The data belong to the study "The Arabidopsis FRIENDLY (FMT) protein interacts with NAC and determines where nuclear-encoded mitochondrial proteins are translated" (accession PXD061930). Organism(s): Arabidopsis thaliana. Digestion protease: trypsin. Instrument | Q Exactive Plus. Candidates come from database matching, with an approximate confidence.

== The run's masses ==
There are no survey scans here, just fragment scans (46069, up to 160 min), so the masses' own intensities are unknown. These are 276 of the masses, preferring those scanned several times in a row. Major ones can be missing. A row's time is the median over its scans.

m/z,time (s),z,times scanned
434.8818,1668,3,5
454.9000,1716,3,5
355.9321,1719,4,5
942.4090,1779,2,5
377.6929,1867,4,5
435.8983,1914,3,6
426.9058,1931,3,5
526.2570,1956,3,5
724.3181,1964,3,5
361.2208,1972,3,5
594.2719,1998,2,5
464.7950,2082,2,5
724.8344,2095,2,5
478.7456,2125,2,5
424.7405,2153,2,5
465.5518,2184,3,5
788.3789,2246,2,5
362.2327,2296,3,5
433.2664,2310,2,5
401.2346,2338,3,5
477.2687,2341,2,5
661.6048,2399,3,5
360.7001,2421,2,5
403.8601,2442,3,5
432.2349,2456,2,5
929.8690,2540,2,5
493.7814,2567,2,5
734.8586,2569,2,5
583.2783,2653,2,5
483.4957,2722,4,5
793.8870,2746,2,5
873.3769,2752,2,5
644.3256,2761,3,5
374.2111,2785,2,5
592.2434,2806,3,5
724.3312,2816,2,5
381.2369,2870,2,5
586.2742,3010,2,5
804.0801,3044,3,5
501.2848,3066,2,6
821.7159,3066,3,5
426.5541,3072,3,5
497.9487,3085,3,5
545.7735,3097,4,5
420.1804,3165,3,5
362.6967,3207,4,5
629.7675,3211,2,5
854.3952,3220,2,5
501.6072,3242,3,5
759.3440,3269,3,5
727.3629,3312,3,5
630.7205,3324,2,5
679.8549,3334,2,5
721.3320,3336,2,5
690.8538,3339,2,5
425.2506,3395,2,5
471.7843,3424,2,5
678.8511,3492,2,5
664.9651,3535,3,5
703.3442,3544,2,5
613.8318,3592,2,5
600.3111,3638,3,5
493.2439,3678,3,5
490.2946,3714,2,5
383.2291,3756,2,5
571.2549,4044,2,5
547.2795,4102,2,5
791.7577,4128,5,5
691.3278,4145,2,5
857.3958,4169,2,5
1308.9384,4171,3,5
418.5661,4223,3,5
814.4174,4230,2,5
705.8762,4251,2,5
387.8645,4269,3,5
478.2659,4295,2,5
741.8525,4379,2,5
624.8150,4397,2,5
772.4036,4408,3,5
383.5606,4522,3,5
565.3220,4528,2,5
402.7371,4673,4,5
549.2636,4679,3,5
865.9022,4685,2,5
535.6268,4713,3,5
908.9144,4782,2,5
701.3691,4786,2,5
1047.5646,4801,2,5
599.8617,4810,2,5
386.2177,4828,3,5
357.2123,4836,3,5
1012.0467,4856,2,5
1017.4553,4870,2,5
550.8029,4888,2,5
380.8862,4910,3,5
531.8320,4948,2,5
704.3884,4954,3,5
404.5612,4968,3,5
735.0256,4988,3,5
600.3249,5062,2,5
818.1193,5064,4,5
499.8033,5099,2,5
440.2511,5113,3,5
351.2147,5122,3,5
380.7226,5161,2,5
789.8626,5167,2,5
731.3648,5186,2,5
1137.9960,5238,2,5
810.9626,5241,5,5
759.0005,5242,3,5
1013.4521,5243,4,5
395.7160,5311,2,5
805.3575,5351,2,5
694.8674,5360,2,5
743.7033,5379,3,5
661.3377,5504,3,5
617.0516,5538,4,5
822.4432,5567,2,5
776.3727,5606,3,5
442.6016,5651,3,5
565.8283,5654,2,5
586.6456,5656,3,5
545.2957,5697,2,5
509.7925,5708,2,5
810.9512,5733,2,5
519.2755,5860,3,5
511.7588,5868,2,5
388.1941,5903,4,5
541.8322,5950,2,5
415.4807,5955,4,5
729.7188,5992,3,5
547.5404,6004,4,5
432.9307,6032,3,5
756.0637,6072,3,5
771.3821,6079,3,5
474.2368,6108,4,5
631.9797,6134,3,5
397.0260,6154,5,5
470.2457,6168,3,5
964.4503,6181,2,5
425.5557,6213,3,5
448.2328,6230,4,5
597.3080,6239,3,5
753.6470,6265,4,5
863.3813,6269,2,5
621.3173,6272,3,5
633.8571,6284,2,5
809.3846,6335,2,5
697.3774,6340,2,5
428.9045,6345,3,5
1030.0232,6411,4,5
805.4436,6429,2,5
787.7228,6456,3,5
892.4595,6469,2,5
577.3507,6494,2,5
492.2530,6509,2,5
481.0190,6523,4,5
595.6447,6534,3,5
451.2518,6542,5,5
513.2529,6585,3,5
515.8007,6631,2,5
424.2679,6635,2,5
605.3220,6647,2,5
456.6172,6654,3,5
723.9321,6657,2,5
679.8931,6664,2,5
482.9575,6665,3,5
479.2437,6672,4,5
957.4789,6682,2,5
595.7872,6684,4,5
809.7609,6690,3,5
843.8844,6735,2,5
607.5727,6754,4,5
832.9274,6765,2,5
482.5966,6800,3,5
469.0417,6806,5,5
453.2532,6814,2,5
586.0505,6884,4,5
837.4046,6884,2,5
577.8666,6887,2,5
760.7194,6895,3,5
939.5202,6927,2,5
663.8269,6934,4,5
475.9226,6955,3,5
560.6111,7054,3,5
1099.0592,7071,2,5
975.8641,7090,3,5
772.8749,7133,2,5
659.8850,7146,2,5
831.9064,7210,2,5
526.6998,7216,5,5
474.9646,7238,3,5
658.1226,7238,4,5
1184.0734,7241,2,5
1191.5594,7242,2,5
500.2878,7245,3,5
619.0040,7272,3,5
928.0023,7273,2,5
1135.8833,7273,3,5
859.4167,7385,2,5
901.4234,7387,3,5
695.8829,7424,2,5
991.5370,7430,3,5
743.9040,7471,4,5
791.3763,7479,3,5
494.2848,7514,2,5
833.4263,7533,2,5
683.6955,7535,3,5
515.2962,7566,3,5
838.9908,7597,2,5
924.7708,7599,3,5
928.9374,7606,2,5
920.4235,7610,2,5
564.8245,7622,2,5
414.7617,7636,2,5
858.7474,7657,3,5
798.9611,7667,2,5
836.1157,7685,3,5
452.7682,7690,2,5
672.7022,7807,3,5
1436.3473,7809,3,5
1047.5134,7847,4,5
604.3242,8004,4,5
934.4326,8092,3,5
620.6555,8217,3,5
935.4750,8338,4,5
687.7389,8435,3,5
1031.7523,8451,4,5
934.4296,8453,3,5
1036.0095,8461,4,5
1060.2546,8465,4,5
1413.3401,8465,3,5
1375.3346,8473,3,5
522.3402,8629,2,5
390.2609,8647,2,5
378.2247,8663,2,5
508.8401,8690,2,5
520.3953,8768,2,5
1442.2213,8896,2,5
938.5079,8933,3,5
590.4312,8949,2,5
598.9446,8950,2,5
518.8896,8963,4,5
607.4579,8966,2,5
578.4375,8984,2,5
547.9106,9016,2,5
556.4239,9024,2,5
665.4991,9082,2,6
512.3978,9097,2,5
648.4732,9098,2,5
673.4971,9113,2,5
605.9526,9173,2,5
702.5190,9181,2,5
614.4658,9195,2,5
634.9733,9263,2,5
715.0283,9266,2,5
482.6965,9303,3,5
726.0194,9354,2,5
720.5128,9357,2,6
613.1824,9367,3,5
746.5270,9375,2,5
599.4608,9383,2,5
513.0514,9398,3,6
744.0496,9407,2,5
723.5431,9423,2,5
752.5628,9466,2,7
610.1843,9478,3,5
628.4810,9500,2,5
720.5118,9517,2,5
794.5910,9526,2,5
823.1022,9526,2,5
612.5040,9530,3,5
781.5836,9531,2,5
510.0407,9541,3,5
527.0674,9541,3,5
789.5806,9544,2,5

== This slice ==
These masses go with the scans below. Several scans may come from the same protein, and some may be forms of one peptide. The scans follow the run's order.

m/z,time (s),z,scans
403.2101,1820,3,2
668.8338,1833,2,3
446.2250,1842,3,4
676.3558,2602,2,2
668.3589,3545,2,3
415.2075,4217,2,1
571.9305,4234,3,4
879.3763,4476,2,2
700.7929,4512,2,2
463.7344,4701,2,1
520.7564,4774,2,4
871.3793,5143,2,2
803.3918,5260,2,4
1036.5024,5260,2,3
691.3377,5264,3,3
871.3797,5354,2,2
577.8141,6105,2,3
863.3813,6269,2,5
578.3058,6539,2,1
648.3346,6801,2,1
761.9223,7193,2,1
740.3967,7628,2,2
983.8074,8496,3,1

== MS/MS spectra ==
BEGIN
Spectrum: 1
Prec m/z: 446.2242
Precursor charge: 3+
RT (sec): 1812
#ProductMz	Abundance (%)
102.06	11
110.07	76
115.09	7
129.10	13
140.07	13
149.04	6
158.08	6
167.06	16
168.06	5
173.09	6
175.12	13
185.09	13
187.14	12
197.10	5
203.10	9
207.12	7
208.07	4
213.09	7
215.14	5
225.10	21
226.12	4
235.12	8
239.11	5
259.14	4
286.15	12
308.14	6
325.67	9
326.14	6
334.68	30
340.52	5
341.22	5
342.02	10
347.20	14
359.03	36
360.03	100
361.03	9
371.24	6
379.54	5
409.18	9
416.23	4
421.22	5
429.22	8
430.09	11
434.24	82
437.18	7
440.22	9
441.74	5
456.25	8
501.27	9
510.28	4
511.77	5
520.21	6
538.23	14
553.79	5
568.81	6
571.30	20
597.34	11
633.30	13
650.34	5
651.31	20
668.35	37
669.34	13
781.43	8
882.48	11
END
Matched peaks: {"y1 +R": 175.12, "y3 +AT": 347.20, "y4 +S": 434.24, "y5 +H": 571.30, "y5++": 286.15, "y6 +P": 668.35, "y6++": 334.68, "y7 +L": 781.43, "y8 +T": 882.48, "y8++": 441.74, "y9+++ +H": 340.52, "y10++ +S": 553.79, "y2-NH3": 259.14, "y4-H2O": 416.23, "y6-H2O": 650.34, "y6-H2O++": 325.67, "y9-H2O++": 501.27, "b2-H2O": 213.09, "b4-H2O": 437.18, "b5-H2O": 538.23, "b6-H2O": 651.31, "a1": 102.06, "a2": 203.10, "parent-H2O+++": 440.22, "int. AT": 173.09, "int. TL-CO": 187.14, "int. SH-CO": 197.10, "int. PH-CO": 207.12, "int. TL": 215.14, "int. SH": 225.10, "int. PH": 235.12, "int. HT": 239.11, "immonium H": 110.07}
Interpretation: ETSHTLPHSATR
Match probability: 0.99
Protein: Phenylalanine ammonia-lyase 1 (PAL1, P35510)

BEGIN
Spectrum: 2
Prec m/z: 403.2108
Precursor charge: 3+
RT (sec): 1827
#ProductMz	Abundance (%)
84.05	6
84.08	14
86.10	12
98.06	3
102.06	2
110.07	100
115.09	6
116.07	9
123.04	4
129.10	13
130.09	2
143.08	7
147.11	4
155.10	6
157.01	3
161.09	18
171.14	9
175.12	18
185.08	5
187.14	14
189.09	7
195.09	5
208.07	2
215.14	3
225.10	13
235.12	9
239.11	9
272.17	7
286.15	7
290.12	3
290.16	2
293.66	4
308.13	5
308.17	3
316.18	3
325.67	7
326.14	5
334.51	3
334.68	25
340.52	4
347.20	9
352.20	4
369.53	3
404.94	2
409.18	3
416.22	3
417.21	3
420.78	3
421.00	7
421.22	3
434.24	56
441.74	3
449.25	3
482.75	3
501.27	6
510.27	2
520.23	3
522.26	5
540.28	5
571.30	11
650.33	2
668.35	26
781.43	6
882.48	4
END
Relative to scan 1, this peptide measures about 129.04 Da lighter. Shared peaks include that scan's y5, y5++, y6, y6++, y7, y8, y8++ and y9+++.
Matched peaks: {"y1 +R": 175.12, "y3 +AT": 347.20, "y4 +S": 434.24, "y5 +H": 571.30, "y5++": 286.15, "y6 +P": 668.35, "y6++": 334.68, "y7 +L": 781.43, "y8 +T": 882.48, "y8++": 441.74, "y9++ +H": 510.27, "y9+++": 340.52, "y10+++ +S": 369.53, "b2 +TS": 189.09, "b3 +H": 326.14, "b5 +TL": 540.28, "y4-H2O": 416.22, "y4-NH3": 417.21, "y6-H2O": 650.33, "y6-H2O++": 325.67, "y9-H2O++": 501.27, "b3-H2O": 308.13, "b4-H2O": 409.18, "b5-H2O": 522.26, "a2": 161.09, "int. TL-CO": 187.14, "int. TL": 215.14, "int. SH": 225.10, "int. PH": 235.12, "int. HT": 239.11, "int. HTL": 352.20, "int. HTLP": 449.25, "immonium L/I": 86.10, "immonium H": 110.07}
Interpretation: TSHTLPHSATR
Match probability: 0.99
Protein: Phenylalanine ammonia-lyase 1 (PAL1, P35510)

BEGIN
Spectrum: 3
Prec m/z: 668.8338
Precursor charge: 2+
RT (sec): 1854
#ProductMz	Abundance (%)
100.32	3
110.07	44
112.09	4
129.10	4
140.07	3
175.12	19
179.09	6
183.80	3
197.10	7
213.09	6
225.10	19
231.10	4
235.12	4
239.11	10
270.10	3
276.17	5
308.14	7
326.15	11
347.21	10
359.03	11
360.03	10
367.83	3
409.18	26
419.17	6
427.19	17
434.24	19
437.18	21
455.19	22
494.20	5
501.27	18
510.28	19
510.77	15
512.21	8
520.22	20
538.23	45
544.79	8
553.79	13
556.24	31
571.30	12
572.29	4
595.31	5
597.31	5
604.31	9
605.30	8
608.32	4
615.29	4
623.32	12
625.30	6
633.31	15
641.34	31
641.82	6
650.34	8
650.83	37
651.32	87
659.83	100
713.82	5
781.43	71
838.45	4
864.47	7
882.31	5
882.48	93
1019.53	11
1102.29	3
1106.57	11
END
Same neutral mass as scan 1, in a different charge state. The peaks in common include scan 1's y1, y3, y4, y5, y7, y8 and y10++.
Matched peaks: {"y1 +R": 175.12, "y2 +T": 276.17, "y3 +A": 347.21, "y4 +S": 434.24, "y5 +H": 571.30, "y7 +LP": 781.43, "y8 +T": 882.48, "y9 +H": 1019.53, "y9++": 510.28, "y10 +S": 1106.57, "y10++": 553.79, "y11++ +T": 604.31, "b2 +ET": 231.10, "b4 +SH": 455.19, "b5 +T": 556.24, "y6-H2O": 650.34, "y8-H2O": 864.47, "y9-H2O++": 501.27, "y10-H2O++": 544.79, "y11-H2O++": 595.31, "b2-H2O": 213.09, "b4-H2O": 437.18, "b5-H2O": 538.23, "b6-H2O": 651.32, "a4": 427.19, "parent-H2O++": 659.83, "int. SH-CO": 197.10, "int. SH": 225.10, "int. PH": 235.12, "int. HT": 239.11, "int. TSH-H2O": 308.14, "int. TSH": 326.15, "immonium H": 110.07, "immonium R-NH3": 112.09}
Interpretation: ETSHTLPHSATR
Match probability: 0.99
Protein: Phenylalanine ammonia-lyase 1 (PAL1, P35510)

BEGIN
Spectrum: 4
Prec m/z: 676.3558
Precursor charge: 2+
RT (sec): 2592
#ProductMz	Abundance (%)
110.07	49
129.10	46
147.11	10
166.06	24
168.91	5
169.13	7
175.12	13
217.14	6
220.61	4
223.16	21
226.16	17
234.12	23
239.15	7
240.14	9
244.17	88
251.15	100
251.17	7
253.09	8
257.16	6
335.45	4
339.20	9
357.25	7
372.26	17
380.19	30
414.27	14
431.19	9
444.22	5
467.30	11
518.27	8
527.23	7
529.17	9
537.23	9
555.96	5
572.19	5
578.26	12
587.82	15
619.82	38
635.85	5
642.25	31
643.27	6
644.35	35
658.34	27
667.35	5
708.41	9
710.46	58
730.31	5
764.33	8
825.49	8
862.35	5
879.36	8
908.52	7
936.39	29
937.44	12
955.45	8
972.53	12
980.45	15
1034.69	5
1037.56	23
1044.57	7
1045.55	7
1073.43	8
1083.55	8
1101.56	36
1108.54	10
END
Matched peaks: {"y1 +K": 147.11, "y2 +P": 244.17, "y3 +K": 372.26, "y6 +PLQ": 710.46, "y7 +D": 825.49, "y8 +M(ox)": 972.53, "y9 +E": 1101.56, "y10++ +H": 619.82, "b2 +LH": 251.15, "b3 +E": 380.19, "b4 +M(ox)": 527.23, "b5 +D": 642.25, "b8 +PLQ": 980.45, "b9 +K": 1108.54, "y1-H2O": 129.10, "y2-H2O": 226.16, "y8-CH4SO": 908.52, "y9-CH4SO": 1037.56, "y9-H2O": 1083.55, "y10-CH4SO++": 587.82, "b5-CH4SO": 578.26, "a2": 223.16, "parent-CH4SO++": 644.35, "parent-H2O++": 667.35, "int. QK": 257.16, "int. PLQ": 339.20, "int. PLQK": 467.30, "immonium H": 110.07}
Interpretation: LHEM(ox)DPLQKPK
Match probability: 0.99
Protein: Phenylalanine ammonia-lyase 1 (PAL1, P35510) (or a close relative)

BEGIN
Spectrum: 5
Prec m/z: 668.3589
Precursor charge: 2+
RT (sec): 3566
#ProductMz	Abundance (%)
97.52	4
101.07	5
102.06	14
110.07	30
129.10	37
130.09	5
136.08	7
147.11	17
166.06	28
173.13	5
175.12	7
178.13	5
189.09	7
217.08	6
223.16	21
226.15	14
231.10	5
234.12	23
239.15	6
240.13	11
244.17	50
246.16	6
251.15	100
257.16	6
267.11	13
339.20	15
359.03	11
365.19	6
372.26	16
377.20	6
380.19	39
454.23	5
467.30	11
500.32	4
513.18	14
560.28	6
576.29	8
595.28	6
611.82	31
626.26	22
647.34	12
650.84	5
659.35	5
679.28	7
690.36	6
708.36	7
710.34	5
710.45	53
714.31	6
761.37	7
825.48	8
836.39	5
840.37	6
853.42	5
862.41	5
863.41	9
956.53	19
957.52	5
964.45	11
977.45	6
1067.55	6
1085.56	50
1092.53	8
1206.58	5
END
Compared with scan 4, the neutral mass is about 15.99 Da lighter. The peaks in common include that scan's b2, b3, y1, y2, y3, y6 and y7. Shifted by that mass, divided by the ion's charge: that scan's b5 to 626.26, b8 to 964.45, y8 to 956.53, y9 to 1085.56, y10++ to 611.82.
Matched peaks: {"y1 +K": 147.11, "y2 +P": 244.17, "y3 +K": 372.26, "y4 +Q": 500.32, "y6 +PL": 710.45, "y7 +D": 825.48, "y8 +M": 956.53, "y9 +E": 1085.56, "y10++ +H": 611.82, "b2 +LH": 251.15, "b3 +E": 380.19, "b5 +MD": 626.26, "b7 +PL": 836.39, "b8 +Q": 964.45, "y1-H2O": 129.10, "y1-NH3": 130.09, "y2-H2O": 226.15, "y9-H2O": 1067.55, "a2": 223.16, "parent-H2O++": 659.35, "int. QK": 257.16, "int. HE": 267.11, "int. PLQ": 339.20, "int. PLQK": 467.30, "int. HEMD": 513.18, "immonium Q": 101.07, "immonium E": 102.06, "immonium H": 110.07}
Interpretation: LHEMDPLQKPK
Match probability: 0.99
Protein: Phenylalanine ammonia-lyase 1 (PAL1, P35510) (or a close relative)

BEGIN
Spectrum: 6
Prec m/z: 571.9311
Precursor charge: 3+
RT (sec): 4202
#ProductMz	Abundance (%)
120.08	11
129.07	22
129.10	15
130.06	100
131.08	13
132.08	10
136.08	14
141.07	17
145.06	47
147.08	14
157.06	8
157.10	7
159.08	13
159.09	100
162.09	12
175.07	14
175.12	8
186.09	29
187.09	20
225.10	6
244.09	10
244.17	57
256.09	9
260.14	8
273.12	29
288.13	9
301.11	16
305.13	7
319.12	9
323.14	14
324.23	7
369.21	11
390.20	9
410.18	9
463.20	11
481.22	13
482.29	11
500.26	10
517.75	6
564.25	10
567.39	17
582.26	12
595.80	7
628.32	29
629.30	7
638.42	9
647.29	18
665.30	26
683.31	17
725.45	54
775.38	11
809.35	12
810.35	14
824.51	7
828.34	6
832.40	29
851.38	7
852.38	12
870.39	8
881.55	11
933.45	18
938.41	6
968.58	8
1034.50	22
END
Matched peaks: {"y1 +R": 175.12, "y4 +TSH": 500.26, "y6 +GA": 628.32, "y7 +F": 775.38, "y8 +G": 832.40, "y9 +T": 933.45, "y10 +T": 1034.50, "y10++": 517.75, "y12++ +GV": 595.80, "b2 +GT": 159.08, "b2-H2O": 141.07, "b3-H2O": 256.09, "a2": 131.08, "immonium F": 120.08, "immonium Y": 136.08}
Interpretation: GTDSYGVTTGFGATSHR
Match probability: 0.99
Protein: Phenylalanine ammonia-lyase 1 (PAL1, P35510) (or a close relative)
Likely interfering peptide: SSSGVSAPLIPK [z=2] - b2 175.07, y2 244.17, b4 319.12, y5 567.39, y6 638.42, y7 725.45, y9 881.55, y10 968.58

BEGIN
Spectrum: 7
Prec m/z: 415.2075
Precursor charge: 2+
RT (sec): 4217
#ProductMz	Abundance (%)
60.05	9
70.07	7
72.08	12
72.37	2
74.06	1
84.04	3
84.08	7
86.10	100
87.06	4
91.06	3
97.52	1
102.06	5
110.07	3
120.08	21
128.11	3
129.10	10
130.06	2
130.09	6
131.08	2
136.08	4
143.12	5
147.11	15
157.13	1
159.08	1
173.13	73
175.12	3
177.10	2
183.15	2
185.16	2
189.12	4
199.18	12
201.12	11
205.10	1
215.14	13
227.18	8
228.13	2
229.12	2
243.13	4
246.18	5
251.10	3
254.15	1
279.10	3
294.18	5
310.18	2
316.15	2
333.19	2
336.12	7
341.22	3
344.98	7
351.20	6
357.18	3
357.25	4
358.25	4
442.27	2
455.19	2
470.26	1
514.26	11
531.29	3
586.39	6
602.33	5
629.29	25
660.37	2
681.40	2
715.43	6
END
Matched peaks: {"y1 +K": 147.11, "y2 +F": 294.18, "y3 +G": 351.20, "y4 +Y": 514.26, "y5 +D": 629.29, "b2 +SL": 201.12, "b3 +D": 316.15, "y1-H2O": 129.10, "y1-NH3": 130.09, "y3-H2O": 333.19, "a1": 60.05, "a2": 173.13, "int. GF-CO": 177.10, "int. GF": 205.10, "int. LD": 229.12, "int. DY-CO": 251.10, "int. DY": 279.10, "int. DYG": 336.12, "immonium K-NH3": 84.08, "immonium L/I": 86.10, "immonium F": 120.08, "immonium Y": 136.08}
Interpretation: SLDYGFK
Match probability: 0.98
Protein: Phenylalanine ammonia-lyase 1 (PAL1, P35510) (or a close relative)

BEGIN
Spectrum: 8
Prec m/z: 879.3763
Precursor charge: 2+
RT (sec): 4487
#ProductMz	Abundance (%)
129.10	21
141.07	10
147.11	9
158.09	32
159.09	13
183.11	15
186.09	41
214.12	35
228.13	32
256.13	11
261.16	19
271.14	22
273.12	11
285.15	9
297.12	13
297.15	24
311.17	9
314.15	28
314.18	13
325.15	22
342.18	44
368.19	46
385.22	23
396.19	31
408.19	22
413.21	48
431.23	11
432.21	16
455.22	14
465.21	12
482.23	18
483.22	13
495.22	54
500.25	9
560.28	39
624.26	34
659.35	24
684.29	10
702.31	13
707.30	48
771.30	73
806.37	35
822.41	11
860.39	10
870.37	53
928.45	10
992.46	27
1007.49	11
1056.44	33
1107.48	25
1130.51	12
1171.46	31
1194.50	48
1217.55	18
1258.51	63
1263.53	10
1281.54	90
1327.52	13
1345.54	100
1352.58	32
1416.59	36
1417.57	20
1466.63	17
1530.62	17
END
Matched peaks: {"y1 +K": 147.11, "y2 +N": 261.16, "y3 +M(ox)": 408.19, "y4 +S": 495.22, "y5 +E": 624.26, "y6 +M(ox)": 771.30, "y7 +V": 870.37, "y8 +W": 1056.44, "y9 +D": 1171.46, "y10 +S": 1258.51, "y11 +S": 1345.54, "y13 +NA": 1530.62, "b3 +AGV": 228.13, "b4 +N": 342.18, "b5 +A": 413.21, "b6 +S": 500.25, "b8 +SD": 702.31, "b12": 1263.53, "y1-H2O": 129.10, "y4-CH4SO": 431.23, "y6-CH4SO": 707.30, "y7-CH4SO": 806.37, "y8-CH4SO": 992.46, "y9-CH4SO": 1107.48, "y10-CH4SO": 1194.50, "y11-CH4SO": 1281.54, "y11-H2O": 1327.52, "y12-CH4SO": 1352.58, "y13-CH4SO": 1466.63, "b4-NH3": 325.15, "b5-NH3": 396.19, "b6-H2O": 482.23, "b6-NH3": 483.22, "b8-H2O": 684.29, "a5": 385.22, "int. NA-CO": 158.09, "int. NA": 186.09, "int. VN": 214.12, "int. GVN": 271.14, "int. NAS": 273.12, "int. VNA": 285.15, "immonium W": 159.09}
Interpretation: AGVNASSDWVM(ox)ESM(ox)NK
Match probability: 0.99
Protein: Phenylalanine ammonia-lyase 1 (PAL1, P35510)

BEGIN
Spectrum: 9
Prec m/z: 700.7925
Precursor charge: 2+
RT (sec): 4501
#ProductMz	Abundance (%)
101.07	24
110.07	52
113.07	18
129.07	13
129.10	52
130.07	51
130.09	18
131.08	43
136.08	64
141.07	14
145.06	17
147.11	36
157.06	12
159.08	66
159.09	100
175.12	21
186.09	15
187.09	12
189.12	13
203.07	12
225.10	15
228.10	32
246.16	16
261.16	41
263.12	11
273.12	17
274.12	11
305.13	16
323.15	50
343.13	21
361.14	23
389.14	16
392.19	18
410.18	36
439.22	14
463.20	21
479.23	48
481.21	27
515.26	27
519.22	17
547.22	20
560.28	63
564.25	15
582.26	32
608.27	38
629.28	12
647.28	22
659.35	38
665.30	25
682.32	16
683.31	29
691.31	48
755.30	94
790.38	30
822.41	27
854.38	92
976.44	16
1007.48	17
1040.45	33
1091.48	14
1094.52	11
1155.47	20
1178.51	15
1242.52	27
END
Matched peaks: {"y1 +K": 147.11, "y2 +N": 261.16, "y3 +M": 392.19, "y4 +S": 479.23, "y5 +E": 608.27, "y6 +M(ox)": 755.30, "y7 +V": 854.38, "y8 +W": 1040.45, "y9 +D": 1155.47, "y10 +S": 1242.52, "b2 +AS": 159.08, "b4 +SD": 361.14, "b5 +W": 547.22, "y1-H2O": 129.10, "y1-NH3": 130.09, "y6-CH4SO": 691.31, "y7-CH4SO": 790.38, "y9-CH4SO": 1091.48, "y10-CH4SO": 1178.51, "b2-H2O": 141.07, "b3-H2O": 228.10, "b4-H2O": 343.13, "a2": 131.08, "a5": 519.22, "int. SD": 203.07, "int. SDW": 389.14, "immonium W": 159.09}
Interpretation: ASSDWVM(ox)ESMNK
Match probability: 0.99
Protein: Phenylalanine ammonia-lyase 1 (PAL1, P35510) (or a close relative)

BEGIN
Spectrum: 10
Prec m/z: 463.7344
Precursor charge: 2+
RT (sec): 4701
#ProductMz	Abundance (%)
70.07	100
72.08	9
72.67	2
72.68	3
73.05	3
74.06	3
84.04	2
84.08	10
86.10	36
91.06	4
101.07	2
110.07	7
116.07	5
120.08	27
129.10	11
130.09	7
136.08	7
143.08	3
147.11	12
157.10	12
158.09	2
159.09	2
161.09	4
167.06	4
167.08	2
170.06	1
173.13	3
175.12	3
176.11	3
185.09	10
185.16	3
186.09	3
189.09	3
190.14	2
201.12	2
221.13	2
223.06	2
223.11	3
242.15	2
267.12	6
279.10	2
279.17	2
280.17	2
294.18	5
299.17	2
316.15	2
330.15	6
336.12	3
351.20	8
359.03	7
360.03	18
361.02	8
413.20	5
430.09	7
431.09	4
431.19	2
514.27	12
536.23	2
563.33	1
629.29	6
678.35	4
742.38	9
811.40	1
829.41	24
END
Relative to scan 7, this peptide measures about 97.05 Da heavier. Shared peaks include that scan's y1, y2, y3, y4 and y5. Shifted by that mass: that scan's b3 to 413.20 (b4 here).
Matched peaks: {"y1 +K": 147.11, "y2 +F": 294.18, "y3 +G": 351.20, "y4 +Y": 514.27, "y5 +D": 629.29, "y6 +L": 742.38, "y7 +S": 829.41, "b2 +PS": 185.09, "b4 +LD": 413.20, "y1-H2O": 129.10, "y1-NH3": 130.09, "y7-H2O": 811.40, "b2-H2O": 167.08, "b3-H2O": 280.17, "a2": 157.10, "int. SL-CO": 173.13, "int. SL": 201.12, "int. DY": 279.10, "int. SLD": 316.15, "int. DYG": 336.12, "immonium P": 70.07, "immonium K-NH3": 84.08, "immonium L/I": 86.10, "immonium F": 120.08, "immonium Y": 136.08}
Interpretation: PSLDYGFK
Match probability: 0.99
Protein: Phenylalanine ammonia-lyase 1 (PAL1, P35510) (or a close relative)

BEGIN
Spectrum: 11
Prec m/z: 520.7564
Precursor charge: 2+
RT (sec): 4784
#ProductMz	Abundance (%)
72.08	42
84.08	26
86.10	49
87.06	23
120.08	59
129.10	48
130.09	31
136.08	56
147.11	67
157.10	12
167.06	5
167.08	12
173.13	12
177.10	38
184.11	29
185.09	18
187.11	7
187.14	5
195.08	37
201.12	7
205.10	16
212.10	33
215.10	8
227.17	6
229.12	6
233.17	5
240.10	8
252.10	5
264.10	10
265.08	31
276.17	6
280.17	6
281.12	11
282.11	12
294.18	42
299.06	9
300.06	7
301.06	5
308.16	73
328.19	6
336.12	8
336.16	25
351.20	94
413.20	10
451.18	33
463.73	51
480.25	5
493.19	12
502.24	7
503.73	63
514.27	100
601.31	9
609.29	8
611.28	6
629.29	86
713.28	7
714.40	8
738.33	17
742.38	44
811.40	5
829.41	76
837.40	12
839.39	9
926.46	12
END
Against scan 10, the neutral mass is about 114.04 Da heavier. Shared peaks include scan 10's y1, y2, y3, y4, y5, y6 and y7.
Matched peaks: {"y1 +K": 147.11, "y2 +F": 294.18, "y3 +G": 351.20, "y4 +Y": 514.27, "y5 +D": 629.29, "y6 +L": 742.38, "y7 +S": 829.41, "y8 +P": 926.46, "y8++": 463.73, "b2 +NP": 212.10, "y1-H2O": 129.10, "y1-NH3": 130.09, "y2-H2O": 276.17, "y5-H2O": 611.28, "y7-H2O": 811.40, "b2-NH3": 195.08, "b3-H2O": 281.12, "b3-NH3": 282.11, "a1": 87.06, "a2": 184.11, "int. PS-CO": 157.10, "int. PS-H2O": 167.08, "int. SL-CO": 173.13, "int. GF-CO": 177.10, "int. PS": 185.09, "int. SL": 201.12, "int. GF": 205.10, "int. LD": 229.12, "int. DYG": 336.12, "int. PSLD": 413.20, "immonium K-NH3": 84.08, "immonium L/I": 86.10, "immonium F": 120.08, "immonium Y": 136.08}
Interpretation: NPSLDYGFK
Match probability: 0.99
Protein: Phenylalanine ammonia-lyase 1 (PAL1, P35510) (or a close relative)

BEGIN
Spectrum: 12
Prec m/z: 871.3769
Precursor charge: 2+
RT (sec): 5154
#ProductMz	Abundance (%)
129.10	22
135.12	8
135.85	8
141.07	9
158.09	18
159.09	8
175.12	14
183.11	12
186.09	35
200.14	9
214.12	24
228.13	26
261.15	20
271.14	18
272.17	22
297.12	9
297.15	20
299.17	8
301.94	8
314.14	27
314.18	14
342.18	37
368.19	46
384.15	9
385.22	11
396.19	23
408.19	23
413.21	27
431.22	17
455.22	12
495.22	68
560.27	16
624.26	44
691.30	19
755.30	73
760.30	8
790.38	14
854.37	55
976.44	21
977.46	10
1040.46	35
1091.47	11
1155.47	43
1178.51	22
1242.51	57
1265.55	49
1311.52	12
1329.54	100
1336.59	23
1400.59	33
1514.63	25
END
Against scan 8, this peptide measures about 16.00 Da lighter. Recurring here: that scan's b3, b4, b5, y2, y3, y4 and y5. Moved by the same mass: scan 8's y6 to 755.30, y7 to 854.37, y8 to 1040.46, y9 to 1155.47, y10 to 1242.51.
Matched peaks: {"y2 +NK": 261.15, "y3 +M(ox)": 408.19, "y4 +S": 495.22, "y5 +E": 624.26, "y6 +M": 755.30, "y7 +V": 854.37, "y8 +W": 1040.46, "y9 +D": 1155.47, "y10 +S": 1242.51, "y11 +S": 1329.54, "y12 +A": 1400.59, "y13 +N": 1514.63, "b3 +AGV": 228.13, "b4 +N": 342.18, "b5 +A": 413.21, "y1-H2O": 129.10, "y4-CH4SO": 431.22, "y6-CH4SO": 691.30, "y7-CH4SO": 790.38, "y10-CH4SO": 1178.51, "y11-CH4SO": 1265.55, "y11-H2O": 1311.52, "b5-NH3": 396.19, "a3": 200.14, "a4": 314.18, "a5": 385.22, "int. NA-CO": 158.09, "int. NA": 186.09, "int. VN": 214.12, "int. GVN": 271.14, "immonium W": 159.09}
Interpretation: AGVNASSDWVMESM(ox)NK
Match probability: 0.99
Protein: Phenylalanine ammonia-lyase 1 (PAL1, P35510)

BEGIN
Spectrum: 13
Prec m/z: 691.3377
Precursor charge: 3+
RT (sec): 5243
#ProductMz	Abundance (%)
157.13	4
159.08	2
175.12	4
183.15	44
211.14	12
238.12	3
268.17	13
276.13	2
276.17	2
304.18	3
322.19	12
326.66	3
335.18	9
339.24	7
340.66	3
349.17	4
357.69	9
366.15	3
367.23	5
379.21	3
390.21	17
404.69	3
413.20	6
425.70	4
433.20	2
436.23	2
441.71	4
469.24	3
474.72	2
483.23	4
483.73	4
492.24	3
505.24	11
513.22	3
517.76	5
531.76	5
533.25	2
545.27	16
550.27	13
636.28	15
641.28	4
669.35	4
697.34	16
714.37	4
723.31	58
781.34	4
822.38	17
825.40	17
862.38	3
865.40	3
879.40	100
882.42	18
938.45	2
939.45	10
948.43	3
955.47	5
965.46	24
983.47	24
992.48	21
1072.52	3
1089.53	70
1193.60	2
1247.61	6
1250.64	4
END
Matched peaks: {"y1 +R": 175.12, "y2 +T": 276.17, "y3 +N": 390.21, "y4 +D": 505.24, "y5 +M": 636.28, "y6 +S": 723.31, "y7 +V": 822.38, "y8 +G": 879.40, "y9 +I": 992.48, "y10 +P": 1089.53, "y10++": 545.27, "y12 +GT": 1247.61, "b3 +AIH": 322.19, "b4 +G": 379.21, "b5 +G": 436.23, "b6 +N": 550.27, "b7 +F": 697.34, "b7++": 349.17, "b8 +Q": 825.40, "b8++": 413.20, "b9 +G": 882.42, "b9++": 441.71, "b10 +T": 983.47, "b10++": 492.24, "b12 +PI": 1193.60, "b13 +G": 1250.64, "y8-NH3": 862.38, "b3-H2O": 304.18, "b6-NH3": 533.25, "b7-NH3++": 340.66, "b8-NH3++": 404.69, "b9-NH3": 865.40, "b9-NH3++": 433.20, "b10-H2O": 965.46, "b10-H2O++": 483.23, "b11-H2O++": 531.76, "a2": 157.13, "a7": 669.35, "a10": 955.47, "int. GT": 159.08, "int. PI-CO": 183.15, "int. PI": 211.14, "int. PIG": 268.17, "int. FQ": 276.13, "int. HGGN": 366.15, "int. PIGV": 367.23, "b10-H2O++ 13C": 483.73}
Interpretation: AIHGGNFQGTPIGVSMDNTR
Match probability: 0.99
Protein: Phenylalanine ammonia-lyase 1 (PAL1, P35510) (or a close relative)

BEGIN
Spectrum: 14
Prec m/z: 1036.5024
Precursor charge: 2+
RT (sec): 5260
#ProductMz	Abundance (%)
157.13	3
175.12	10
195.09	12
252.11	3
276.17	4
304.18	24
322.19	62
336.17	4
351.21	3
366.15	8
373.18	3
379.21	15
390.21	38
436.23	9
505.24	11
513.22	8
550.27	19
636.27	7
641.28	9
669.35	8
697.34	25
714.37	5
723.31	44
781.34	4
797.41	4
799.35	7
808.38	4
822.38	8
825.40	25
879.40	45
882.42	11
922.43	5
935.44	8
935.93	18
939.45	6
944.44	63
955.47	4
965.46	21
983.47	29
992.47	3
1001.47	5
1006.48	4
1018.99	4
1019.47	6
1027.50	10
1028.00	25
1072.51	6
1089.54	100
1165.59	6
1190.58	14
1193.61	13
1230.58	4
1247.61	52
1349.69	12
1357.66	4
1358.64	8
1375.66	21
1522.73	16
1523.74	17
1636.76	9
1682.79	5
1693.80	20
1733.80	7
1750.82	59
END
Same neutral mass as scan 13, in a different charge state and at about the same time. Recurring here: that scan's y3, y4, y5, y6, y7, y8, y10 and y12.
Matched peaks: {"y1 +R": 175.12, "y2 +T": 276.17, "y3 +N": 390.21, "y4 +D": 505.24, "y5 +M": 636.27, "y6 +S": 723.31, "y7 +V": 822.38, "y8 +G": 879.40, "y10 +PI": 1089.54, "y11 +T": 1190.58, "y12 +G": 1247.61, "y13 +Q": 1375.66, "y14 +F": 1522.73, "y16 +GN": 1693.80, "y17 +G": 1750.82, "y18++ +H": 944.44, "b3 +AIH": 322.19, "b4 +G": 379.21, "b5 +G": 436.23, "b6 +N": 550.27, "b7 +F": 697.34, "b8 +Q": 825.40, "b9 +G": 882.42, "b10 +T": 983.47, "b12 +PI": 1193.61, "b14 +GV": 1349.69, "b17 +SMD": 1682.79, "y3-NH3": 373.18, "y10-NH3": 1072.51, "y12-NH3": 1230.58, "y13-H2O": 1357.66, "y13-NH3": 1358.64, "y17-NH3": 1733.80, "y18-H2O++": 935.44, "y18-NH3++": 935.93, "b3-H2O": 304.18, "b8-NH3": 808.38, "b10-H2O": 965.46, "a2": 157.13, "a4": 351.21, "a7": 669.35, "a8": 797.41, "a10": 955.47, "parent-H2O++": 1027.50, "parent-NH3++": 1028.00, "int. HG": 195.09, "int. HGG": 252.11, "int. HGGN": 366.15, "y14 13C": 1523.74}
Interpretation: AIHGGNFQGTPIGVSMDNTR
Match probability: 0.99
Protein: Phenylalanine ammonia-lyase 1 (PAL1, P35510) (or a close relative)

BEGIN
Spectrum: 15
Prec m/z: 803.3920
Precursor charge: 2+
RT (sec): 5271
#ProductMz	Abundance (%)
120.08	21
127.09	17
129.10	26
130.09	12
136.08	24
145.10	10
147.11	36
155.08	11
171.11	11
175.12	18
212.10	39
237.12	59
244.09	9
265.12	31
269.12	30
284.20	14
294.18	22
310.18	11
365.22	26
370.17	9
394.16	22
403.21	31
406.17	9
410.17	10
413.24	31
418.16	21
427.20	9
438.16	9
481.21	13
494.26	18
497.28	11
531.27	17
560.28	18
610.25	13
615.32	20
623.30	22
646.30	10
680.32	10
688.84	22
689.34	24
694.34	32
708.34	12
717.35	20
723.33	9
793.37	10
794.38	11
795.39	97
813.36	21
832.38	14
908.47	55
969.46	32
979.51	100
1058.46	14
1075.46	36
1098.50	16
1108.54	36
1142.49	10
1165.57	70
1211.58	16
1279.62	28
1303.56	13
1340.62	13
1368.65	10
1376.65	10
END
Matched peaks: {"y1 +K": 147.11, "y2 +F": 294.18, "y3 +A": 365.22, "y4 +E": 494.26, "y5 +E": 623.30, "y6 +A": 694.34, "y7 +T": 795.39, "y8 +L": 908.47, "y9 +A": 979.51, "y10 +E": 1108.54, "y11 +G": 1165.57, "y12 +N": 1279.62, "y13++ +P": 688.84, "y14++ +G": 717.35, "y1-H2O": 129.10, "y1-NH3": 130.09, "y13-NH3++": 680.32, "y14-H2O++": 708.34, "b2-H2O": 155.08, "b3-H2O": 212.10, "b6-NH3": 481.21, "b7-NH3": 610.25, "a2": 145.10, "parent-H2O++": 794.38, "int. GPN": 269.12, "int. TGPN": 370.17, "immonium F": 120.08, "y13++ 13C": 689.34}
Interpretation: ATGPNGEALTAEEAFK
Match probability: 0.99
Protein: Phenylalanine ammonia-lyase 1 (PAL1, P35510)

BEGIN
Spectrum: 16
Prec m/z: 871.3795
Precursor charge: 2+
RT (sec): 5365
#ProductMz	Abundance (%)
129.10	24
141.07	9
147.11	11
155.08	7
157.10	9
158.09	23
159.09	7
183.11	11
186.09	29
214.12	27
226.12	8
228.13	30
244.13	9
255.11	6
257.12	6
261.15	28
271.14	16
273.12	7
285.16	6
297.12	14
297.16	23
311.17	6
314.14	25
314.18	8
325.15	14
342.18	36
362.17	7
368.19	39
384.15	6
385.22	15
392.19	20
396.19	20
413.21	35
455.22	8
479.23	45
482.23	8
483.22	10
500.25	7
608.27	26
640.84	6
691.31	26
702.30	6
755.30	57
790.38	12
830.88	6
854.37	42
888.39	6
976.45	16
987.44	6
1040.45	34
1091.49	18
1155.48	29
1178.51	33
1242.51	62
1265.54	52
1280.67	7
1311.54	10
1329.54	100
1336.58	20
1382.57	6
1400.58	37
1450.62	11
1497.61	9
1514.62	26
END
The same precursor as scan 12, but 4 min later. A modification may sit on another residue here, which would move the fragments between the two sites. Shared peaks include that scan's y6, y7, y8, y9, y10, y11, y12 and y13.
Matched peaks: {"y1 +K": 147.11, "y2 +N": 261.15, "y3 +M": 392.19, "y4 +S": 479.23, "y5 +E": 608.27, "y6 +M(ox)": 755.30, "y7 +V": 854.37, "y8 +W": 1040.45, "y9 +D": 1155.48, "y10 +S": 1242.51, "y11 +S": 1329.54, "y12 +A": 1400.58, "y13 +N": 1514.62, "b3 +AGV": 228.13, "b4 +N": 342.18, "b5 +A": 413.21, "b6 +S": 500.25, "b8 +SD": 702.30, "b9 +W": 888.39, "b10 +V": 987.44, "y1-H2O": 129.10, "y2-NH3": 244.13, "y6-CH4SO": 691.31, "y7-CH4SO": 790.38, "y8-CH4SO": 976.45, "y9-CH4SO": 1091.49, "y10-CH4SO": 1178.51, "y11-CH4SO": 1265.54, "y11-H2O": 1311.54, "y12-CH4SO": 1336.58, "y12-H2O": 1382.57, "y13-CH4SO": 1450.62, "b4-NH3": 325.15, "b5-NH3": 396.19, "b6-H2O": 482.23, "b6-NH3": 483.22, "a4": 314.18, "a5": 385.22, "int. GV": 157.10, "int. NA-CO": 158.09, "int. NA": 186.09, "int. VN": 214.12, "int. NAS-H2O": 255.11, "int. GVN": 271.14, "int. NAS": 273.12, "int. VNA": 285.16, "immonium W": 159.09}
Interpretation: AGVNASSDWVM(ox)ESMNK
Match probability: 0.99
Protein: Phenylalanine ammonia-lyase 1 (PAL1, P35510)

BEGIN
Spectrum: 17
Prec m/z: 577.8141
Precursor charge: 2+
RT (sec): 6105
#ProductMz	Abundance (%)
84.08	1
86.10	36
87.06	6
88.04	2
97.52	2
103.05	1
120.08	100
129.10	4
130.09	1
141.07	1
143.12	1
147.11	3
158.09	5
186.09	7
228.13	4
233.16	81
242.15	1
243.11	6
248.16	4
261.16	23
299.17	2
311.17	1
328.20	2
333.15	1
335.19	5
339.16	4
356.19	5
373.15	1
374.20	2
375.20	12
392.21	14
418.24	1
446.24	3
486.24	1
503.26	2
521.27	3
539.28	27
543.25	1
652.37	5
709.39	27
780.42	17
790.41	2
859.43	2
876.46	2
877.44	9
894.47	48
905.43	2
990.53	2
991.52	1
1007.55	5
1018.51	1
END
Matched peaks: {"y1 +K": 147.11, "y2 +T": 248.16, "y3 +S": 335.19, "y4 +G": 392.21, "y5 +F": 539.28, "y6 +I": 652.37, "y7 +G": 709.39, "y8 +A": 780.42, "y9 +N": 894.47, "y10 +L": 1007.55, "b2 +FL": 261.16, "b3 +N": 375.20, "b4 +A": 446.24, "b5 +G": 503.26, "y1-H2O": 129.10, "y1-NH3": 130.09, "y4-H2O": 374.20, "y5-H2O": 521.27, "y9-H2O": 876.46, "y9-NH3": 877.44, "y10-NH3": 990.53, "b5-NH3": 486.24, "a2": 233.16, "a4": 418.24, "int. NA-CO": 158.09, "int. NA": 186.09, "int. LN": 228.13, "int. AGI": 242.15, "int. NAG": 243.11, "int. LNA": 299.17, "int. LNAG": 356.19, "immonium K-NH3": 84.08, "immonium L/I": 86.10, "immonium N": 87.06, "immonium F": 120.08}
Interpretation: FLNAGIFGSTK
Match probability: 0.99
Protein: Phenylalanine ammonia-lyase 1 (PAL1, P35510)

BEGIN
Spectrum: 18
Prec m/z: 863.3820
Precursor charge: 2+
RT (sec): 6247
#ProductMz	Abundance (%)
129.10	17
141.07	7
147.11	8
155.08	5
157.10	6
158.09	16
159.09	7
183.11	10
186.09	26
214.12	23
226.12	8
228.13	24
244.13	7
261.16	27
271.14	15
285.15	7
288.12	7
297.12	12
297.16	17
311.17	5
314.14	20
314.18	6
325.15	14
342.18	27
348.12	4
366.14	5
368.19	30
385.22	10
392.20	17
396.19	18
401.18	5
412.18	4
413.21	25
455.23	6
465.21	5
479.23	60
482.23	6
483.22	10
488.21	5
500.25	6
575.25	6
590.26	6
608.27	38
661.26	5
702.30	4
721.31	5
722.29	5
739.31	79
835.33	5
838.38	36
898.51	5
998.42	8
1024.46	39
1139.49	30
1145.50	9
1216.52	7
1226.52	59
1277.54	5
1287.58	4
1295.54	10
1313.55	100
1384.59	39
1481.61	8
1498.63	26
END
Compared with scan 12, this peptide measures about 15.99 Da lighter. The peaks in common include that scan's b3, b4, b5 and y2. Moved by the same mass: scan 12's y3 to 392.20, y4 to 479.23, y5 to 608.27, y6 to 739.31, y7 to 838.38.
Matched peaks: {"y1 +K": 147.11, "y2 +N": 261.16, "y3 +M": 392.20, "y4 +S": 479.23, "y5 +E": 608.27, "y6 +M": 739.31, "y7 +V": 838.38, "y8 +W": 1024.46, "y9 +D": 1139.49, "y10 +S": 1226.52, "y11 +S": 1313.55, "y12 +A": 1384.59, "y13 +N": 1498.63, "b3 +AGV": 228.13, "b4 +N": 342.18, "b5 +A": 413.21, "b6 +S": 500.25, "b8 +SD": 702.30, "y1-H2O": 129.10, "y2-NH3": 244.13, "y5-H2O": 590.26, "y6-H2O": 721.31, "y6-NH3": 722.29, "y11-H2O": 1295.54, "y13-NH3": 1481.61, "b4-NH3": 325.15, "b5-NH3": 396.19, "b6-H2O": 482.23, "b6-NH3": 483.22, "a4": 314.18, "a5": 385.22, "int. GV": 157.10, "int. NA-CO": 158.09, "int. NA": 186.09, "int. VN": 214.12, "int. GVN": 271.14, "int. VNA": 285.15, "int. MES": 348.12, "int. DWV": 401.18, "int. SDWV": 488.21, "immonium W": 159.09}
Interpretation: AGVNASSDWVMESMNK
Match probability: 0.99
Protein: Phenylalanine ammonia-lyase 1 (PAL1, P35510)

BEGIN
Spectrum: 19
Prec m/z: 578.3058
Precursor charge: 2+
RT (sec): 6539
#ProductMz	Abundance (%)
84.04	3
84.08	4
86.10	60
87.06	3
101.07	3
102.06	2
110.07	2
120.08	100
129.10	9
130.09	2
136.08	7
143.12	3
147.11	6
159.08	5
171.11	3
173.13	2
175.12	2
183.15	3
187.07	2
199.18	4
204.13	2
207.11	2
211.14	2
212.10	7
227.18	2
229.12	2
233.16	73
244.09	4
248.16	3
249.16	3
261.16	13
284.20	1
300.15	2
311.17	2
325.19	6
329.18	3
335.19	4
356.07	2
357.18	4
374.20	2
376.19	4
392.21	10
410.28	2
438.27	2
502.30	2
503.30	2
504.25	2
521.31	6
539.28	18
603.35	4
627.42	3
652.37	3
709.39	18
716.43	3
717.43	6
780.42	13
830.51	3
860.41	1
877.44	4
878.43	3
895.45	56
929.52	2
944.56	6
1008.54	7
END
Relative to scan 17, this peptide measures about 0.98 Da heavier. Recurring here: that scan's y1, y2, y3, y4, y5, y6, y7 and y8. Moved by the same mass: that scan's b3 to 376.19, b5 to 504.25, y9 to 895.45, y10 to 1008.54.
Matched peaks: {"y1 +K": 147.11, "y2 +T": 248.16, "y3 +S": 335.19, "y4 +G": 392.21, "y5 +F": 539.28, "y6 +I": 652.37, "y7 +G": 709.39, "y8 +A": 780.42, "y9 +N(deam)": 895.45, "y10 +L": 1008.54, "b2 +FL": 261.16, "b3 +N(deam)": 376.19, "b5 +AG": 504.25, "y1-H2O": 129.10, "y1-NH3": 130.09, "y4-H2O": 374.20, "y9-H2O": 877.44, "y9-NH3": 878.43, "a2": 233.16, "int. GI-CO": 143.12, "int. N(deam)A-CO": 159.08, "int. GI": 171.11, "int. N(deam)A": 187.07, "int. LN(deam)": 229.12, "int. N(deam)AG": 244.09, "int. LN(deam)A": 300.15, "int. LN(deam)AG": 357.18, "immonium K-NH3": 84.08, "immonium L/I": 86.10, "immonium F": 120.08}
Interpretation: FLN(deam)AGIFGSTK
Match probability: 0.99
Protein: Phenylalanine ammonia-lyase 1 (PAL1, P35510)

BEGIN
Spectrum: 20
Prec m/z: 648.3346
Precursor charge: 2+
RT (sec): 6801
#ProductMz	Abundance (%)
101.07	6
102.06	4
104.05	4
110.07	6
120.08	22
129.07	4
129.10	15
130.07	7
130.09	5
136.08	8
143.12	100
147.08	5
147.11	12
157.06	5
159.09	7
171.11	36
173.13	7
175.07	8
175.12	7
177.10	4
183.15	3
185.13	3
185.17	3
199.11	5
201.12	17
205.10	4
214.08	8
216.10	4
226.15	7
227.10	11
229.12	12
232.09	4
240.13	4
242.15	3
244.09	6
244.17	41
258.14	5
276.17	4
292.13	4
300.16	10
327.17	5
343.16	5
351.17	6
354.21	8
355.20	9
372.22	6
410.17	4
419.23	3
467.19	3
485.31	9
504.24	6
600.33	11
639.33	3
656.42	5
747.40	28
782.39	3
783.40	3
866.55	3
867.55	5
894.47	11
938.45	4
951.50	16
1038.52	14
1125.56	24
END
Matched peaks: {"y1 +K": 147.11, "y2 +P": 244.17, "y3 +Q": 372.22, "y4 +L": 485.31, "y5 +D": 600.33, "y6 +F": 747.40, "y7 +F": 894.47, "y8 +G": 951.50, "y9 +S": 1038.52, "y10 +S": 1125.56, "b2 +GI": 171.11, "b3 +S": 258.14, "y1-H2O": 129.10, "y1-NH3": 130.09, "y2-H2O": 226.15, "y3-H2O": 354.21, "y3-NH3": 355.20, "b3-H2O": 240.13, "b4-H2O": 327.17, "a2": 143.12, "parent-H2O++": 639.33, "int. SS-CO": 147.08, "int. SS-H2O": 157.06, "int. IS-CO": 173.13, "int. SS": 175.07, "int. GF-CO": 177.10, "int. IS": 201.12, "int. GF": 205.10, "int. SSG-H2O": 214.08, "int. DL": 229.12, "int. SSG": 232.09, "int. LQ": 242.15, "int. SGF": 292.13, "int. FFD": 410.17, "int. GFFD": 467.19, "int. FDLQ": 504.24, "immonium Q": 101.07, "immonium F": 120.08}
Interpretation: GISSGFFDLQPK
Match probability: 0.99
Protein: Phenylalanine ammonia-lyase 1 (PAL1, P35510)

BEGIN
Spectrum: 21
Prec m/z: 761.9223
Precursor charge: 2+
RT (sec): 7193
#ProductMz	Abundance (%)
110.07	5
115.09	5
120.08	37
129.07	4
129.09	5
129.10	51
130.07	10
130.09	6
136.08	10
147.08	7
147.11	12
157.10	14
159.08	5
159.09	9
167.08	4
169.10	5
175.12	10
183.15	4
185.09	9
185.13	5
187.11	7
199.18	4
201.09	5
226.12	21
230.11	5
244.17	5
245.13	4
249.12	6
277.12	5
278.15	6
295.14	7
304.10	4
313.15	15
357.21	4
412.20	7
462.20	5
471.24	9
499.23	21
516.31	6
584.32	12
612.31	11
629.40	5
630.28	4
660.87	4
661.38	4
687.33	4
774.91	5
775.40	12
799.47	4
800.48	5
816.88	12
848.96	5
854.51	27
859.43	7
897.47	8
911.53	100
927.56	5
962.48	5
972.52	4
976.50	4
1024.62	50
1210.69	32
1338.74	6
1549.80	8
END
Matched peaks: {"y1 +R": 175.12, "y4 +EVI": 516.31, "y5 +I": 629.40, "y7 +PQ": 854.51, "y8 +G": 911.53, "y9 +L": 1024.62, "y10 +W": 1210.69, "y11 +Q": 1338.74, "b2 +SP": 185.09, "b3 +Q": 313.15, "b4 +W": 499.23, "b5 +L": 612.31, "y11-H2O++": 660.87, "b2-H2O": 167.08, "b3-H2O": 295.14, "a2": 157.10, "a4": 471.24, "a5": 584.32, "int. PQ": 226.12, "int. PQW": 412.20, "immonium W": 159.09, "y11-H2O++ 13C": 661.38}
Interpretation: SPQWLGPQIEVIR
Match probability: 0.99
Protein: Phenylalanine ammonia-lyase 1 (PAL1, P35510) (or a close relative)

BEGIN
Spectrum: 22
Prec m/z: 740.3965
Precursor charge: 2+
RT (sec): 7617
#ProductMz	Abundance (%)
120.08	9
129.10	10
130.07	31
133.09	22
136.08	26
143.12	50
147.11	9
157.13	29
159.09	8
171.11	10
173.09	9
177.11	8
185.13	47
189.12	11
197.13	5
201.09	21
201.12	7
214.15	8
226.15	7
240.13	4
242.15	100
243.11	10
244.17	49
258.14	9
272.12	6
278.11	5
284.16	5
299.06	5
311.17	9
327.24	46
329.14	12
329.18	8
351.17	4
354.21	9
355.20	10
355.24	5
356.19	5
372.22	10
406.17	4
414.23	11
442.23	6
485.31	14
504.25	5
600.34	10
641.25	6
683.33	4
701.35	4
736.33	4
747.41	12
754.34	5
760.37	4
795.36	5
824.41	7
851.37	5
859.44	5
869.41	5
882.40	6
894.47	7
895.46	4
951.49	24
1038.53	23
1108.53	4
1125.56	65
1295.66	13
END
Compared with scan 20, the neutral mass is about 184.12 Da heavier. The peaks in common include scan 20's y3, y4, y5, y6, y7, y8, y9 and y10. Moved by the same mass: that scan's b2 to 355.24 (b4 here).
Matched peaks: {"y1 +K": 147.11, "y2 +P": 244.17, "y3 +Q": 372.22, "y4 +L": 485.31, "y5 +D": 600.34, "y6 +F": 747.41, "y7 +F": 894.47, "y8 +G": 951.49, "y9 +S": 1038.53, "y10 +S": 1125.56, "y12 +GI": 1295.66, "b2 +LA": 185.13, "b3 +G": 242.15, "b4 +I": 355.24, "y1-H2O": 129.10, "y2-H2O": 226.15, "y3-H2O": 354.21, "y3-NH3": 355.20, "y10-NH3": 1108.53, "a2": 157.13, "a3": 214.15, "a4": 327.24, "int. GI-CO": 143.12, "int. GI": 171.11, "int. IS": 201.12, "int. GIS-H2O": 240.13, "int. GIS": 258.14, "int. AGIS": 329.18, "int. FDLQ": 504.25, "immonium F": 120.08}
Interpretation: LAGISSGFFDLQPK
Match probability: 0.99
Protein: Phenylalanine ammonia-lyase 1 (PAL1, P35510)

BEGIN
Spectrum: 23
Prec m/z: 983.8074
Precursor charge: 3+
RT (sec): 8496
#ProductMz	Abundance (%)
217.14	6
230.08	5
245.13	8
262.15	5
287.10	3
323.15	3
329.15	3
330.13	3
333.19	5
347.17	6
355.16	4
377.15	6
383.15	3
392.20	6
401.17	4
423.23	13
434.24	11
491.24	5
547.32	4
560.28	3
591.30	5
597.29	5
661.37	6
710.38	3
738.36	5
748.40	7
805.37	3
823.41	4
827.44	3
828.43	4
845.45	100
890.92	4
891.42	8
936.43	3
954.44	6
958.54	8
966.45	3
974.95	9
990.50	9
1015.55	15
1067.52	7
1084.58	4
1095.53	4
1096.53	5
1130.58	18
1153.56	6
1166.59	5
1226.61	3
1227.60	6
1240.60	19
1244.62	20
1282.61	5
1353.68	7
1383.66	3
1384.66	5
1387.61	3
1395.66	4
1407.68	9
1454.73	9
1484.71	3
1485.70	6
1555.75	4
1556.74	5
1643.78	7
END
Matched peaks: {"y2 +SR": 262.15, "y3 +A": 333.19, "y4 +T": 434.24, "y5 +L": 547.32, "y6 +N": 661.37, "y7 +S": 748.40, "y8 +P": 845.45, "y8++": 423.23, "y9 +L": 958.54, "y10 +G": 1015.55, "y11 +N(deam)": 1130.58, "y12 +N": 1244.62, "y13 +Y": 1407.68, "b2 +LM": 245.13, "b3 +F": 392.20, "b5 +AQ": 591.30, "b6 +F": 738.36, "b8 +SE": 954.44, "b9 +L": 1067.52, "b10 +V": 1166.59, "b12 +ND": 1395.66, "y8-H2O": 827.44, "y8-NH3": 828.43, "y12-H2O": 1226.61, "y12-NH3": 1227.60, "b8-H2O": 936.43, "a2": 217.14, "int. ND": 230.08, "int. NN(deam)G": 287.10, "int. VND": 329.15, "int. FAQ": 347.17, "int. NDF": 377.15}
Interpretation: LMFAQFSELVNDFYNN(deam)GLPSNLTASR
Match probability: 0.99
Protein: Phenylalanine ammonia-lyase 1 (PAL1, P35510)

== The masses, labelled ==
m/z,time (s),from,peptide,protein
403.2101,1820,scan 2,TSHTLPHSATR,PAL1
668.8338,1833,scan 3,ETSHTLPHSATR,PAL1
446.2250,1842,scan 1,ETSHTLPHSATR,PAL1
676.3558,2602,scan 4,LHEM(ox)DPLQKPK,PAL1 (or a close relative)
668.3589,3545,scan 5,LHEMDPLQKPK,PAL1 (or a close relative)
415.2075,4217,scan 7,SLDYGFK,PAL1 (or a close relative)
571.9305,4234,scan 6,GTDSYGVTTGFGATSHR,PAL1 (or a close relative)
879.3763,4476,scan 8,AGVNASSDWVM(ox)ESM(ox)NK,PAL1
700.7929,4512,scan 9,ASSDWVM(ox)ESMNK,PAL1 (or a close relative)
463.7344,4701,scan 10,PSLDYGFK,PAL1 (or a close relative)
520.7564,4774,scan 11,NPSLDYGFK,PAL1 (or a close relative)
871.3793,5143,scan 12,AGVNASSDWVMESM(ox)NK,PAL1
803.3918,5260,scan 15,ATGPNGEALTAEEAFK,PAL1
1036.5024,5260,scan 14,AIHGGNFQGTPIGVSMDNTR,PAL1 (or a close relative)
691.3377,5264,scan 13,AIHGGNFQGTPIGVSMDNTR,PAL1 (or a close relative)
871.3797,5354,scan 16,AGVNASSDWVM(ox)ESMNK,PAL1
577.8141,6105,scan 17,FLNAGIFGSTK,PAL1
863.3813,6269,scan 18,AGVNASSDWVMESMNK,PAL1
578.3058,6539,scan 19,FLN(deam)AGIFGSTK,PAL1
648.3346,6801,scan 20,GISSGFFDLQPK,PAL1
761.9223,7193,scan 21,SPQWLGPQIEVIR,PAL1 (or a close relative)
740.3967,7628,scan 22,LAGISSGFFDLQPK,PAL1
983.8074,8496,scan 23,LMFAQFSELVNDFYNN(deam)GLPSNLTASR,PAL1

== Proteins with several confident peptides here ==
- Scans 1, 2, 3, 4, 5, 6, 7, 8, 9, 10, 11, 12, 13, 14, 15, 16, 17, 18, 19, 20, 21, 22 and 23: 16 peptides of Phenylalanine ammonia-lyase 1 (PAL1, P35510). These scans cover residues 97-129, 144-166, 233-262, 346-356, 365-377, 403-422 and 431-465 of its 725 residues. 8 of the peptides could also come from a close relative.